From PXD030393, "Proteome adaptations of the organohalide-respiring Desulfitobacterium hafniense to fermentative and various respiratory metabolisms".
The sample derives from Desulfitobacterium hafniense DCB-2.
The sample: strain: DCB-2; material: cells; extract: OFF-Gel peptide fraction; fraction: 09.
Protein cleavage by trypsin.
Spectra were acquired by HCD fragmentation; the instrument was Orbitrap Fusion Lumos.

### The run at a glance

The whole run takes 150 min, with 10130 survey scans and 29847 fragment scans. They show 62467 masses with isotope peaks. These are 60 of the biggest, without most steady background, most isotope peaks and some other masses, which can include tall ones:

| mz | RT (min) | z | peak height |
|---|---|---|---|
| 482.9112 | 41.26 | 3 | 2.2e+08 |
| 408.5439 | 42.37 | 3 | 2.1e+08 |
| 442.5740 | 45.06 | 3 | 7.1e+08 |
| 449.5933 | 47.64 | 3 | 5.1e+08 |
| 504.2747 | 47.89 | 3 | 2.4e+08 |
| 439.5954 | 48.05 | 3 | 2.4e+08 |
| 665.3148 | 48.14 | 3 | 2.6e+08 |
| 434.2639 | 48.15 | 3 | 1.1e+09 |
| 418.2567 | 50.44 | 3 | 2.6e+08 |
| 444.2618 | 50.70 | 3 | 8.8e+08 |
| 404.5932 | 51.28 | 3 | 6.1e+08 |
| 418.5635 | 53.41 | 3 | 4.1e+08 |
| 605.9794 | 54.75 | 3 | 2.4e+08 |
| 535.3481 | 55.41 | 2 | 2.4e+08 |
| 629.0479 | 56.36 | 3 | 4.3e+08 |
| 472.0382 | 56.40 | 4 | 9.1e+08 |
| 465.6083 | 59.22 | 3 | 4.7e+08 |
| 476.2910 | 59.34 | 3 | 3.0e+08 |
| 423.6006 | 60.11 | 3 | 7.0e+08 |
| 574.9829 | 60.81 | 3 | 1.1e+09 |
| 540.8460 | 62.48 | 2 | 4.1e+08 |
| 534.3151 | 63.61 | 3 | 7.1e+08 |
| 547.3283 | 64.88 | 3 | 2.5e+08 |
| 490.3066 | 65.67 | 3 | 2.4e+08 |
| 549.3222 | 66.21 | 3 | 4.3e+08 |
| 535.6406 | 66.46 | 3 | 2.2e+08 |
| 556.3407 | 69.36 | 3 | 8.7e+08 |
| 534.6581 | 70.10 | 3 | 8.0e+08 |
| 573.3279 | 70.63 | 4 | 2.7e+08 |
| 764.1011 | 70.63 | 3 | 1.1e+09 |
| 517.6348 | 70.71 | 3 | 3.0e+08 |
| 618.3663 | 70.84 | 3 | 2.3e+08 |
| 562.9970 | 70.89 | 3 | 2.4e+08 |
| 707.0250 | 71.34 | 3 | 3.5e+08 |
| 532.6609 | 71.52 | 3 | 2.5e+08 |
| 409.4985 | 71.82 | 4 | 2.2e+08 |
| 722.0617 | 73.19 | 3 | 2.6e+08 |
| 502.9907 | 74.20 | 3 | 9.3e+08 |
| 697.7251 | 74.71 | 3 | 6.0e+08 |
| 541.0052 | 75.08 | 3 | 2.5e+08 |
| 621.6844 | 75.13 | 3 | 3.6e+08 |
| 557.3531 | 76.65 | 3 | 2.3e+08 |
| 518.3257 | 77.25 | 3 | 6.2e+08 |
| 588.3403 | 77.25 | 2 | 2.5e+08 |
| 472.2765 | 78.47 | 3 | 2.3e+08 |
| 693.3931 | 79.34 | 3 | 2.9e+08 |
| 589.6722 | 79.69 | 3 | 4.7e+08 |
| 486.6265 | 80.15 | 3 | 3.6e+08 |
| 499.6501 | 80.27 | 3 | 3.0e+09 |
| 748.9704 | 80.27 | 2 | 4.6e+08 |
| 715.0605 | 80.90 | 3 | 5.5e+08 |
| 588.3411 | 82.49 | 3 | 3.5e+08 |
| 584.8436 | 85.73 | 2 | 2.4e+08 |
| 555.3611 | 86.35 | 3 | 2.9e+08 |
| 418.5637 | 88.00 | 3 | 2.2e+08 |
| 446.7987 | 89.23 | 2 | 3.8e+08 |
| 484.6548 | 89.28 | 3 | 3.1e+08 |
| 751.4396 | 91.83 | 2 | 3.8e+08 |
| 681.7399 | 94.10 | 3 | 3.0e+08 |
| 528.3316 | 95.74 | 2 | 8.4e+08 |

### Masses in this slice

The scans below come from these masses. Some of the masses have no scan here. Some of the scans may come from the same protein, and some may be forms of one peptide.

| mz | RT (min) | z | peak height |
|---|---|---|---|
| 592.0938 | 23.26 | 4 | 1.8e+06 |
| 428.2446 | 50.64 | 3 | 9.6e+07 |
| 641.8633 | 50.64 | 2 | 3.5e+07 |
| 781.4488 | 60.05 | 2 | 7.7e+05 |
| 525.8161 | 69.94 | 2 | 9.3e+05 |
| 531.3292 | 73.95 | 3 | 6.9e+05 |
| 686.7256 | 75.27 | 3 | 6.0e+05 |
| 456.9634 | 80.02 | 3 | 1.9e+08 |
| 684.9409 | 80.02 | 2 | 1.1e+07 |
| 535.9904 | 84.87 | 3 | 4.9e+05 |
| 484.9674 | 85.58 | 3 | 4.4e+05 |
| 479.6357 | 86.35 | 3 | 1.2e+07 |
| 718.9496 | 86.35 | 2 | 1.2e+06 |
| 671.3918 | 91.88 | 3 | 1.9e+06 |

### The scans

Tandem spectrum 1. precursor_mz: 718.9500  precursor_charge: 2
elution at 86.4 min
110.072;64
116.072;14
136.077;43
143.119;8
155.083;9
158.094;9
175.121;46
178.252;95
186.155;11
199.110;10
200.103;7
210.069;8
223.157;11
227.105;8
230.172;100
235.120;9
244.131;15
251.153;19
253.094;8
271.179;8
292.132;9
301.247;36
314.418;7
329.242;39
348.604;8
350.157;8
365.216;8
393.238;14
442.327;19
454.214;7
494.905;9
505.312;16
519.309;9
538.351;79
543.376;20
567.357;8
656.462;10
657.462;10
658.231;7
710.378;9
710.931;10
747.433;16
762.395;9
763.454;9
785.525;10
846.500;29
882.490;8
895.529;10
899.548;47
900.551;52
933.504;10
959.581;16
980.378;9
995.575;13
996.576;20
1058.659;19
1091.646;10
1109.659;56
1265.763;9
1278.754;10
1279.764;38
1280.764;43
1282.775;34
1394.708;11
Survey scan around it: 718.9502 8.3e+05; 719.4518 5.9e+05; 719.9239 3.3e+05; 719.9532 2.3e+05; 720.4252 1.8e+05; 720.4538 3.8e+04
Top candidate: [TMT6plex]-VITLQDHLLR
Est. probability: 99%
From: DNA helicase RecQ (Dhaf_2928, B8FYM8)
Interpreted peaks: 110.072 -> imm. H | 158.094 -> y1-NH3 | 175.121 -> y1 | 230.172 -> tag ion | 271.179 -> y2-NH3 | 301.247 -> a1 | 329.242 -> b1 | 442.327 -> b2 | 538.351 -> y4 | 543.376 -> b3 | 656.462 -> b4 | 899.548 -> b6 | 900.551 -> b6 isotope | 995.575 -> y8

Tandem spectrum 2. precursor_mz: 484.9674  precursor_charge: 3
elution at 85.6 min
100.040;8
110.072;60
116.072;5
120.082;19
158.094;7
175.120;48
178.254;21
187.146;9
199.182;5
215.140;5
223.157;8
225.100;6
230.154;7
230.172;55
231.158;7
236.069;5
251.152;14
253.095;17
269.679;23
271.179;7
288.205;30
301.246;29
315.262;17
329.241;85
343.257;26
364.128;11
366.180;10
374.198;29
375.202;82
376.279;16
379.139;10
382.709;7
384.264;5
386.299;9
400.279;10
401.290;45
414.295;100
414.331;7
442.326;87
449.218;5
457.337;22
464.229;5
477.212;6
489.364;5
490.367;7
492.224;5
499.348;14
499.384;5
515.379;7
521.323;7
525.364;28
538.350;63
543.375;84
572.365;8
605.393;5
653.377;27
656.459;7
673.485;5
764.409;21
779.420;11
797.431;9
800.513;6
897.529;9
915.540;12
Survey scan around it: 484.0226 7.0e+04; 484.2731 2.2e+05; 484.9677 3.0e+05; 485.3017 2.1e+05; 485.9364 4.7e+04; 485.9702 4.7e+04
Top candidate: unidentified

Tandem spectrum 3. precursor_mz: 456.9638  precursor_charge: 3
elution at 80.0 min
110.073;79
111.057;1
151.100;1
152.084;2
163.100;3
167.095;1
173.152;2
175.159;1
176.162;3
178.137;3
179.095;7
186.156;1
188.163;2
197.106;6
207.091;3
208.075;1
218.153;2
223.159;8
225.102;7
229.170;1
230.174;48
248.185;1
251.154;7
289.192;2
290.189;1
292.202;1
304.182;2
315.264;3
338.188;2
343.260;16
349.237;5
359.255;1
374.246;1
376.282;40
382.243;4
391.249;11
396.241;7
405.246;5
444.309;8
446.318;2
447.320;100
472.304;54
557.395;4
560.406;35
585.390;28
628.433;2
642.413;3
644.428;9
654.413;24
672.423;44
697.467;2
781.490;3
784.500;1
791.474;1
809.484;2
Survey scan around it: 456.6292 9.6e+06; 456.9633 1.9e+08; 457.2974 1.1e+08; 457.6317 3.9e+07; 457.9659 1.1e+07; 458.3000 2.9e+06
Top candidate: [TMT6plex]-LELSHLAK[TMT6plex]
Est. probability: 99%
From: Type I-B CRISPR-associated protein Cas8b/Csh1 (Dhaf_3939, B8FSG5)
Interpreted peaks: 110.073 -> imm. H | 197.106 -> internal SH-CO | 207.091 -> internal SH-H2O | 223.159 -> internal HL-CO | 225.102 -> internal SH | 230.174 -> tag ion | 251.154 -> internal HL | 315.264 -> a1 | 338.188 -> internal LSH | 343.260 -> b1 | 349.237 -> y4^2 | 359.255 -> y1-NH3 | 376.282 -> y1 | 396.241 -> b5-H2O^2 | 405.246 -> b5^2 | 444.309 -> a2 | 447.320 -> y2 | 472.304 -> b2 | 557.395 -> a3 | 560.406 -> y3 | 585.390 -> b3 | 644.428 -> a4 | 654.413 -> b4-H2O | 672.423 -> b4 | 697.467 -> y4 | 781.490 -> a5 | 784.500 -> y5 | 791.474 -> b5-H2O | 809.484 -> b5

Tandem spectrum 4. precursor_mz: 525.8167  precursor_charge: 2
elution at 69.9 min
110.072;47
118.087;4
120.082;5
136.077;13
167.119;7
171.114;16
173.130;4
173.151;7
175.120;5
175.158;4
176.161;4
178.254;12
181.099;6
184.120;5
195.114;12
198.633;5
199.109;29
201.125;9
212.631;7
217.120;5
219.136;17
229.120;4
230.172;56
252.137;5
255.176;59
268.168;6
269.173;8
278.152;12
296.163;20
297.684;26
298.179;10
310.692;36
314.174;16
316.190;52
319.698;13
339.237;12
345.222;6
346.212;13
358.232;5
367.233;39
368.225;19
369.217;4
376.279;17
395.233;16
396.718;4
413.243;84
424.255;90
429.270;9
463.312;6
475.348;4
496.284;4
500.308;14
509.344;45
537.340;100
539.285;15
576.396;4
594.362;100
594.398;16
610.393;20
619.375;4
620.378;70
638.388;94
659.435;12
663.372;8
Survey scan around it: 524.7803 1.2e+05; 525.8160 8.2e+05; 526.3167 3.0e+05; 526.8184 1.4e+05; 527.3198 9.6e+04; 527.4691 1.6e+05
Top candidate: [TMT6plex]-HGITPPTV
Est. probability: 99%
From: Uncharacterized protein (Dhaf_0247, B8G0P6)
Interpreted peaks: 110.072 -> imm. H | 118.087 -> y1 | 167.119 -> internal PP-CO | 171.114 -> internal GI | 181.099 -> internal TP-H2O | 195.114 -> internal PP | 199.109 -> internal TP | 201.125 -> y2-H2O | 219.136 -> y2 | 230.172 -> tag ion | 278.152 -> internal TPP-H2O | 296.163 -> internal TPP | 298.179 -> y3-H2O | 310.692 -> b4-H2O^2 | 316.190 -> y3 | 319.698 -> b4^2 | 339.237 -> a1 | 367.233 -> b1 | 368.225 -> b5^2 | 369.217 -> internal GITP | 395.233 -> y4-H2O | 413.243 -> y4 | 424.255 -> b2 | 496.284 -> y5-H2O | 509.344 -> a3 | 537.340 -> b3 | 610.393 -> a4 | 620.378 -> b4-H2O | 638.388 -> b4

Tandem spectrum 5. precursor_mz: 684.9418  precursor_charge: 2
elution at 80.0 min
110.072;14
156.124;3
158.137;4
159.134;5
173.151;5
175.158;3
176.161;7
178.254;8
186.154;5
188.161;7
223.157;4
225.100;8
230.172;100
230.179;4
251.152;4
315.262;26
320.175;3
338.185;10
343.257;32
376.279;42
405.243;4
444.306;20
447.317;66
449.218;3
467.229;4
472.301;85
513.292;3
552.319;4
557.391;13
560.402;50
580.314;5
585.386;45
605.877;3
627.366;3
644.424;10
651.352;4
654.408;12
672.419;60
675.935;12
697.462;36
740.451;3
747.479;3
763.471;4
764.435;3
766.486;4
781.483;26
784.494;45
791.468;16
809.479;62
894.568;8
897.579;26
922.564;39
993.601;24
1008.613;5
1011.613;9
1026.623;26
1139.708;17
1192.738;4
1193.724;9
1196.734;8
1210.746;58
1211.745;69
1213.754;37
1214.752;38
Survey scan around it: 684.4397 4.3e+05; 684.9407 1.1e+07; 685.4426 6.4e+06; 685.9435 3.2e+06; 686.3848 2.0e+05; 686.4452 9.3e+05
Same neutral mass as scan 3, in a different charge state and at about the same time. Recurring here: that scan's b4, b5, b5^2, y1, y2, y3, y4 and y5.
Top candidate: [TMT6plex]-LELSHLAK[TMT6plex]
Est. probability: 99%
From: Type I-B CRISPR-associated protein Cas8b/Csh1 (Dhaf_3939, B8FSG5)
Interpreted peaks: 110.072 -> imm. H | 223.157 -> internal HL-CO | 225.100 -> internal SH | 230.172 -> tag ion | 251.152 -> internal HL | 315.262 -> a1 | 320.175 -> internal LSH-H2O | 338.185 -> internal LSH | 343.257 -> b1 | 376.279 -> y1 | 405.243 -> b5^2 | 444.306 -> a2 | 447.317 -> y2 | 467.229 -> internal ELSH | 472.301 -> b2 | 557.391 -> a3 | 560.402 -> y3 | 585.386 -> b3 | 644.424 -> a4 | 654.408 -> b4-H2O | 672.419 -> b4 | 675.935 -> p-H2O^2 | 697.462 -> y4 | 766.486 -> y5-H2O | 781.483 -> a5 | 784.494 -> y5 | 791.468 -> b5-H2O | 809.479 -> b5 | 894.568 -> a6 | 897.579 -> y6 | 922.564 -> b6 | 993.601 -> b7 | 1008.613 -> y7-H2O | 1026.623 -> y7

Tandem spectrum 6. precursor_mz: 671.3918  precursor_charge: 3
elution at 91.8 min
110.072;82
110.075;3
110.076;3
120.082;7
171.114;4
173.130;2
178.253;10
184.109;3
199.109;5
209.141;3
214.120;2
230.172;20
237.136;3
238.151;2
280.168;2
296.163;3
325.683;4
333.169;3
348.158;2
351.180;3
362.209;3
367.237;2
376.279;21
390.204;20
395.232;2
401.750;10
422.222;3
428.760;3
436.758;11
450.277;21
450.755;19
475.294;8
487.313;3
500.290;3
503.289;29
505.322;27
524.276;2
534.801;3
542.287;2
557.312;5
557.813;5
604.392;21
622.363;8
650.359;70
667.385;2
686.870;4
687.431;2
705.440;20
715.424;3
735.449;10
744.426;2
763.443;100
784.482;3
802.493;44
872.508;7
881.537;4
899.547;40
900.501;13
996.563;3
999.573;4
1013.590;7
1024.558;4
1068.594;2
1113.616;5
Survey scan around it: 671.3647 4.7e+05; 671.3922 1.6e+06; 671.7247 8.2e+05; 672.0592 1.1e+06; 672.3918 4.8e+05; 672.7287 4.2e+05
Top candidate: [TMT6plex]-C[Carbamidomethyl]IFLHVNPPTVEK[TMT6plex]
Est. probability: 99%
From: ATPase associated with various cellular activities AAA_5 (Dhaf_4082, B8FT75)
Interpreted peaks: 110.072 -> imm. H | 120.082 -> imm. F | 171.114 -> internal PT-CO | 199.109 -> internal PT | 209.141 -> internal HV-CO | 214.120 -> internal VN | 230.172 -> tag ion | 237.136 -> internal HV | 296.163 -> internal PPT | 351.180 -> internal HVN | 362.209 -> a1 | 376.279 -> y1 | 390.204 -> b1 | 395.232 -> internal PPTV | 401.750 -> y5^2 | 450.277 -> y6^2 | 450.755 -> b5^2 | 475.294 -> a2 | 487.313 -> y2-H2O | 500.290 -> b6^2 | 503.289 -> b2 | 505.322 -> y2 | 524.276 -> internal PPTVE | 557.312 -> b7^2 | 557.813 -> b7^2 isotope | 604.392 -> y3 | 622.363 -> a3 | 650.359 -> b3 | 687.431 -> y4-H2O | 705.440 -> y4 | 735.449 -> a4 | 763.443 -> b4 | 784.482 -> y5-H2O | 802.493 -> y5 | 872.508 -> a5 | 881.537 -> y6-H2O | 899.547 -> y6 | 900.501 -> b5 | 996.563 -> y7-NH3 | 999.573 -> b6 | 1013.590 -> y7 | 1113.616 -> b7

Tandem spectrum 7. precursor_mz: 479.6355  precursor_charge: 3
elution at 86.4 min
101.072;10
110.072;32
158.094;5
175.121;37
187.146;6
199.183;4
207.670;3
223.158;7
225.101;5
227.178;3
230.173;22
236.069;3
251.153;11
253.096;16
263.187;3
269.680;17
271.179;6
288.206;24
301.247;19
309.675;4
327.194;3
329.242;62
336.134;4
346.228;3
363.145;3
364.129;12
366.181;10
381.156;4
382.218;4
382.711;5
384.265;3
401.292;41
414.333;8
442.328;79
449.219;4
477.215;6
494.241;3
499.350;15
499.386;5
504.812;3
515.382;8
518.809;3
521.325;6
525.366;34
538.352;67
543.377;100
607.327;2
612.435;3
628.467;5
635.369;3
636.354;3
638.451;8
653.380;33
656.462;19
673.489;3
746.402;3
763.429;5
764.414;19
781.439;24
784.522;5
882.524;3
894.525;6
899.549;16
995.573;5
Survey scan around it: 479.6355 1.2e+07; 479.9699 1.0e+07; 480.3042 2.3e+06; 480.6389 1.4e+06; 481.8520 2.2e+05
The same neutral mass as scan 1, at another charge and at about the same time. Shared peaks include that scan's b1, b2, b3, b4, b6, y1, y4 and y8.
Top candidate: [TMT6plex]-VITLQDHLLR
Est. probability: 99%
From: DNA helicase RecQ (Dhaf_2928, B8FYM8)
Interpreted peaks: 101.072 -> imm. Q | 110.072 -> imm. H | 158.094 -> y1-NH3 | 175.121 -> y1 | 199.183 -> internal LL-CO | 223.158 -> internal HL-CO | 225.101 -> internal DH-CO | 227.178 -> internal LL | 230.173 -> tag ion | 251.153 -> internal HL | 253.096 -> internal DH | 269.680 -> y4^2 | 271.179 -> y2-NH3 | 288.206 -> y2 | 301.247 -> a1 | 327.194 -> y5^2 | 329.242 -> b1 | 366.181 -> internal DHL | 381.156 -> internal QDH | 382.218 -> y6-H2O^2 | 382.711 -> y6-NH3^2 | 384.265 -> y3-NH3 | 401.292 -> y3 | 414.333 -> a2 | 442.328 -> b2 | 494.241 -> internal LQDH | 515.382 -> a3 | 518.809 -> b7^2 | 521.325 -> y4-NH3 | 525.366 -> b3-H2O | 538.352 -> y4 | 543.377 -> b3 | 628.467 -> a4 | 635.369 -> y5-H2O | 636.354 -> y5-NH3 | 638.451 -> b4-H2O | 653.380 -> y5 | 656.462 -> b4 | 763.429 -> y6-H2O | 764.414 -> y6-NH3 | 781.439 -> y6 | 784.522 -> b5 | 882.524 -> b6-NH3 | 894.525 -> y7 | 899.549 -> b6 | 995.573 -> y8

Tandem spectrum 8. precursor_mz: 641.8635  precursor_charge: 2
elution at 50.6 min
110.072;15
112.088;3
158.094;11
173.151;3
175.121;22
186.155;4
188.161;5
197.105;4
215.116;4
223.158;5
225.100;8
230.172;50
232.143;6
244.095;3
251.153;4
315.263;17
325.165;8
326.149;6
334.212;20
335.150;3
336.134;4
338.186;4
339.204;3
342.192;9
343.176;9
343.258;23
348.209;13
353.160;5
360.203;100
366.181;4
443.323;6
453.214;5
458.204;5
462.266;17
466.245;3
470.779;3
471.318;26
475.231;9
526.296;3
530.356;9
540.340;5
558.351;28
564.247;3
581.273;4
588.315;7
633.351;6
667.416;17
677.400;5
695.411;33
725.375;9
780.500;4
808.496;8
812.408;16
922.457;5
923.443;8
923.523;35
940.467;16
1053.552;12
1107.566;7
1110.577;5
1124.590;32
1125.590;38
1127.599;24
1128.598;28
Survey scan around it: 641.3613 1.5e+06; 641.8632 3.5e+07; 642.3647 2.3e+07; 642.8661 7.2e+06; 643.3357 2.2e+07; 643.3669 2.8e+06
Top candidate: [TMT6plex]-LQSHIDQGR
Est. probability: 99%
From: YicC family protein (Dhaf_3896, B8FSC4)
Interpreted peaks: 110.072 -> imm. H | 112.088 -> imm. R-NH3 | 158.094 -> y1-NH3 | 175.121 -> y1 | 197.105 -> internal SH-CO | 215.116 -> y2-NH3 | 223.158 -> internal HI-CO | 225.100 -> internal SH | 230.172 -> tag ion | 232.143 -> y2 | 244.095 -> internal DQ | 251.153 -> internal HI | 315.263 -> a1 | 335.150 -> internal QSH-H2O | 338.186 -> internal SHI | 339.204 -> b4-H2O^2 | 342.192 -> y3-H2O | 343.176 -> y3-NH3 | 343.258 -> b1 | 348.209 -> b4^2 | 353.160 -> internal QSH | 360.203 -> y3 | 366.181 -> internal HID | 443.323 -> a2 | 453.214 -> internal SHID | 458.204 -> y4-NH3 | 462.266 -> b6^2 | 466.245 -> internal QSHI | 471.318 -> b2 | 475.231 -> y4 | 526.296 -> b7^2 | 530.356 -> a3 | 540.340 -> b3-H2O | 558.351 -> b3 | 588.315 -> y5 | 633.351 -> p-NH3^2 | 667.416 -> a4 | 677.400 -> b4-H2O | 695.411 -> b4 | 725.375 -> y6 | 780.500 -> a5 | 808.496 -> b5 | 812.408 -> y7 | 922.457 -> y8-H2O | 923.443 -> y8-NH3 | 923.523 -> b6 | 940.467 -> y8

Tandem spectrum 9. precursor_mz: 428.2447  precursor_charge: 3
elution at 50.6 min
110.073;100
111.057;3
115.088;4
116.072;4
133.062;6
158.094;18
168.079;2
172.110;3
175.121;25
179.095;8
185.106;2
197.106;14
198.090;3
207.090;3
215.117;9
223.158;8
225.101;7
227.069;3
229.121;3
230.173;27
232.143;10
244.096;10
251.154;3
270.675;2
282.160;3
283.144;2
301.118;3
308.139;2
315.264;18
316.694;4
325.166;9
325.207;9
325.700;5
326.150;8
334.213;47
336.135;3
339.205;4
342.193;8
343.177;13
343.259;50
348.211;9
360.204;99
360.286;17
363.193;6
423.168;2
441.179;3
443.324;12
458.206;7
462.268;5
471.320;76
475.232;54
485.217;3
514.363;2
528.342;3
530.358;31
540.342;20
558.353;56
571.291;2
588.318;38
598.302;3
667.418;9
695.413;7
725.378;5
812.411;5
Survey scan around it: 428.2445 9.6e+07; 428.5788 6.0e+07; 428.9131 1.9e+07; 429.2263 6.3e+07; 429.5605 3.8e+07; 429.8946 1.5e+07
Same neutral mass as scan 8, in a different charge state and at about the same time. Shared peaks include that scan's b6^2, y1, y2, y3, y4, y5, y6 and y7.
Top candidate: [TMT6plex]-LQSHIDQGR
Est. probability: 99%
From: YicC family protein (Dhaf_3896, B8FSC4)
Interpreted peaks: 110.073 -> imm. H | 158.094 -> y1-NH3 | 175.121 -> y1 | 197.106 -> internal SH-CO | 207.090 -> internal SH-H2O | 215.117 -> y2-NH3 | 223.158 -> internal HI-CO | 225.101 -> internal SH | 229.121 -> internal ID | 230.173 -> tag ion | 232.143 -> y2 | 244.096 -> internal DQ | 251.154 -> internal HI | 301.118 -> internal DQG | 315.264 -> a1 | 339.205 -> b4-H2O^2 | 342.193 -> y3-H2O | 343.177 -> y3-NH3 | 343.259 -> b1 | 348.211 -> b4^2 | 360.204 -> y3 | 363.193 -> y6^2 | 443.324 -> a2 | 458.206 -> y4-NH3 | 462.268 -> b6^2 | 471.320 -> b2 | 475.232 -> y4 | 530.358 -> a3 | 540.342 -> b3-H2O | 558.353 -> b3 | 571.291 -> y5-NH3 | 588.318 -> y5 | 667.418 -> a4 | 695.413 -> b4 | 725.378 -> y6 | 812.411 -> y7

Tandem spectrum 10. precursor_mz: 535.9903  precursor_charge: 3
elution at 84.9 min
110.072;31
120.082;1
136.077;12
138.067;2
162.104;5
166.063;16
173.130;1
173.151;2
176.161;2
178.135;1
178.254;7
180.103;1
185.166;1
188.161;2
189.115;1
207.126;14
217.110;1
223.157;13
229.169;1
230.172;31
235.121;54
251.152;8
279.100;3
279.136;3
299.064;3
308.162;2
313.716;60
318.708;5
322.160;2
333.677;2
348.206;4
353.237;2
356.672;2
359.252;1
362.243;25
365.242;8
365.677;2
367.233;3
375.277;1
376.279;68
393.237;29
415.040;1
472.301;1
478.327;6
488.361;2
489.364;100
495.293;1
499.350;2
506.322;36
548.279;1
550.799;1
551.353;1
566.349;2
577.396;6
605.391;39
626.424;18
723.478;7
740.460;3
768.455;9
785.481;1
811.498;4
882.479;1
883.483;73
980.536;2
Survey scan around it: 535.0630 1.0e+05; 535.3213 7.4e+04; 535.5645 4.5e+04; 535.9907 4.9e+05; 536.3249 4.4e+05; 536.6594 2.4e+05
Top candidate: [TMT6plex]-YLVYDPHIK[TMT6plex]
Est. probability: 99%
From: Type I-B CRISPR-associated protein Cas8b/Csh1 (Dhaf_3939, B8FSG5)
Interpreted peaks: 110.072 -> imm. H | 136.077 -> imm. Y | 207.126 -> internal PH-CO | 223.157 -> internal HI-CO | 230.172 -> tag ion | 235.121 -> internal PH | 251.152 -> internal HI | 279.100 -> internal YD | 313.716 -> y3^2 | 348.206 -> internal PHI | 359.252 -> y1-NH3 | 362.243 -> y4^2 | 365.242 -> a1 | 376.279 -> y1 | 393.237 -> b1 | 478.327 -> a2 | 489.364 -> y2 | 506.322 -> b2 | 577.396 -> a3 | 605.391 -> b3 | 626.424 -> y3 | 723.478 -> y4 | 740.460 -> a4 | 768.455 -> b4 | 883.483 -> b5 | 980.536 -> b6

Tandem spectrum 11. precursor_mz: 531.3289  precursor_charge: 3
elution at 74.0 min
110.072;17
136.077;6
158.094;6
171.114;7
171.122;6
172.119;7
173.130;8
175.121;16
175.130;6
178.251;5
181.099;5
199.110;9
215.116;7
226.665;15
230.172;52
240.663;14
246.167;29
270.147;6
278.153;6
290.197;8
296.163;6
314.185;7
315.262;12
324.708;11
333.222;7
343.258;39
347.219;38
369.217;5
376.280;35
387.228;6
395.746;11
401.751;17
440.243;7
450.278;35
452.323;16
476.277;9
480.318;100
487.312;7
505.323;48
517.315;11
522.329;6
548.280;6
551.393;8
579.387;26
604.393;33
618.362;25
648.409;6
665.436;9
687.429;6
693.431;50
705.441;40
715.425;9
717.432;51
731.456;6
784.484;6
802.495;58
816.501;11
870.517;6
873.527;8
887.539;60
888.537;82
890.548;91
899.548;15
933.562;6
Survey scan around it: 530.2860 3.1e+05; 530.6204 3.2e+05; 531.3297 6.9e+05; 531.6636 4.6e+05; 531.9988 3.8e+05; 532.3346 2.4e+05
Relative to scan 6, the neutral mass is about 420.19 Da lighter. Recurring here: scan 6's y1, y2, y3, y4, y5, y5^2, y6 and y6^2. Shifted by that mass, divided by the ion's charge: scan 6's b4 to 343.258 (b1 here), b5 to 480.318 (b2 here), b5^2 to 240.663 (b2^2 here), b6 to 579.387 (b3 here), b6^2 to 290.197 (b3^2 here).
Top candidate: [TMT6plex]-LHVNPPTVEK[TMT6plex]
Est. probability: 99%
From: ATPase associated with various cellular activities AAA_5 (Dhaf_4082, B8FT75)
Interpreted peaks: 110.072 -> imm. H | 171.114 -> internal PT-CO | 181.099 -> internal PT-H2O | 199.110 -> internal PT | 230.172 -> tag ion | 240.663 -> b2^2 | 278.153 -> internal PPT-H2O | 290.197 -> b3^2 | 296.163 -> internal PPT | 315.262 -> a1 | 343.258 -> b1 | 347.219 -> b4^2 | 376.280 -> y1 | 395.746 -> b5^2 | 401.751 -> y5^2 | 450.278 -> y6^2 | 452.323 -> a2 | 480.318 -> b2 | 487.312 -> y2-H2O | 505.323 -> y2 | 551.393 -> a3 | 579.387 -> b3 | 604.393 -> y3 | 665.436 -> a4 | 687.429 -> y4-H2O | 693.431 -> b4 | 705.441 -> y4 | 784.484 -> y5-H2O | 802.495 -> y5 | 870.517 -> b6-NH3 | 887.539 -> b6 | 899.548 -> y6

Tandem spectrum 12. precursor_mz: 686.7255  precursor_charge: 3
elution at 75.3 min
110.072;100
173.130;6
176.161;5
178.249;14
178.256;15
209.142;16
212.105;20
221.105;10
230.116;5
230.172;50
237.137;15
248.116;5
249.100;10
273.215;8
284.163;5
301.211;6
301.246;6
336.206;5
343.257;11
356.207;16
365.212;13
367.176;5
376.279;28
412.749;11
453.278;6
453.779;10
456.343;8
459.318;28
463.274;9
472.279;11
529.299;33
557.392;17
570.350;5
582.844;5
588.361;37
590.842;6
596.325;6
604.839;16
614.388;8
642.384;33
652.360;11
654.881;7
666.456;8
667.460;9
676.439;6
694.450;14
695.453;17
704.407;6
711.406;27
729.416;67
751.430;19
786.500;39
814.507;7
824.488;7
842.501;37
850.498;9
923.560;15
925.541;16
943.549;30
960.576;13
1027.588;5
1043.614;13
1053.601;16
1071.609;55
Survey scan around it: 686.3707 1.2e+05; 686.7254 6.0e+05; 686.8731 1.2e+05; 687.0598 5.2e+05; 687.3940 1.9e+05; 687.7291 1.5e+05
Top candidate: [TMT6plex]-ANNLSITQHVVQ[Deamidated]M[Oxidation]K[TMT6plex]
Est. probability: 99%
From: YicC family protein (Dhaf_3896, B8FSC4)
Interpreted peaks: 110.072 -> imm. H | 209.142 -> internal HV-CO | 212.105 -> internal TQ-H2O | 230.116 -> internal TQ | 230.172 -> tag ion | 237.137 -> internal HV | 273.215 -> a1 | 301.211 -> b1 | 336.206 -> internal HVV | 367.176 -> internal TQH | 376.279 -> y1 | 459.318 -> y2-CH4SO | 529.299 -> b3 | 588.361 -> y3-CH4SO | 596.325 -> b9-NH3^2 | 604.839 -> b9^2 | 614.388 -> a4 | 642.384 -> b4 | 652.360 -> y3 | 711.406 -> b5-H2O | 729.416 -> b5 | 751.430 -> y4 | 786.500 -> y5-CH4SO | 814.507 -> a6 | 824.488 -> b6-H2O | 842.501 -> b6 | 850.498 -> y5 | 923.560 -> y6-CH4SO | 925.541 -> b7-H2O | 943.549 -> b7 | 1043.614 -> a8 | 1053.601 -> b8-H2O | 1071.609 -> b8

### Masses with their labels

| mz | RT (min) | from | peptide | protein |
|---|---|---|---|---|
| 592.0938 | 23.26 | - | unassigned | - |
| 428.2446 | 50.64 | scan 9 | [TMT6plex]-LQSHIDQGR | YicC family protein (B8FSC4) |
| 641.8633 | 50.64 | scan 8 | [TMT6plex]-LQSHIDQGR | YicC family protein (B8FSC4) |
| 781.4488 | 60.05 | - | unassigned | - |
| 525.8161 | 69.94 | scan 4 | [TMT6plex]-HGITPPTV | Uncharacterized protein (B8G0P6) |
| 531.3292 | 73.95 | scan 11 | [TMT6plex]-LHVNPPTVEK[TMT6plex] | ATPase associated with various cellular activities AAA_5 (B8FT75) |
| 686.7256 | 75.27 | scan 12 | [TMT6plex]-ANNLSITQHVVQ[Deamidated]M[Oxidation]K[TMT6plex] | YicC family protein (B8FSC4) |
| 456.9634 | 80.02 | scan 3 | [TMT6plex]-LELSHLAK[TMT6plex] | Type I-B CRISPR-associated protein Cas8b/Csh1 (B8FSG5) |
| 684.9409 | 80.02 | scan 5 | [TMT6plex]-LELSHLAK[TMT6plex] | Type I-B CRISPR-associated protein Cas8b/Csh1 (B8FSG5) |
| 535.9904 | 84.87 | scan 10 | [TMT6plex]-YLVYDPHIK[TMT6plex] | Type I-B CRISPR-associated protein Cas8b/Csh1 (B8FSG5) |
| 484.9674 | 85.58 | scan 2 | unassigned | - |
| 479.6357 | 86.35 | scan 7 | [TMT6plex]-VITLQDHLLR | DNA helicase RecQ (B8FYM8) |
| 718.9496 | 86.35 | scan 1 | [TMT6plex]-VITLQDHLLR | DNA helicase RecQ (B8FYM8) |
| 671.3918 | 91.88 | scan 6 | [TMT6plex]-C[Carbamidomethyl]IFLHVNPPTVEK[TMT6plex] | ATPase associated with various cellular activities AAA_5 (B8FT75) |

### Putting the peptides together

- Scans 3, 5 and 10: 2 peptides of Type I-B CRISPR-associated protein Cas8b/Csh1 (Dhaf_3939, B8FSG5). These scans cover residues 103-111 and 549-556 of its 685 residues.
- Scans 6 and 11: 2 peptides of ATPase associated with various cellular activities AAA_5 (Dhaf_4082, B8FT75). These scans cover residues 187-199 of its 294 residues.
- Scans 8, 9 and 12: 2 peptides of YicC family protein (Dhaf_3896, B8FSC4). These scans cover residues 223-231 and 262-275 of its 289 residues.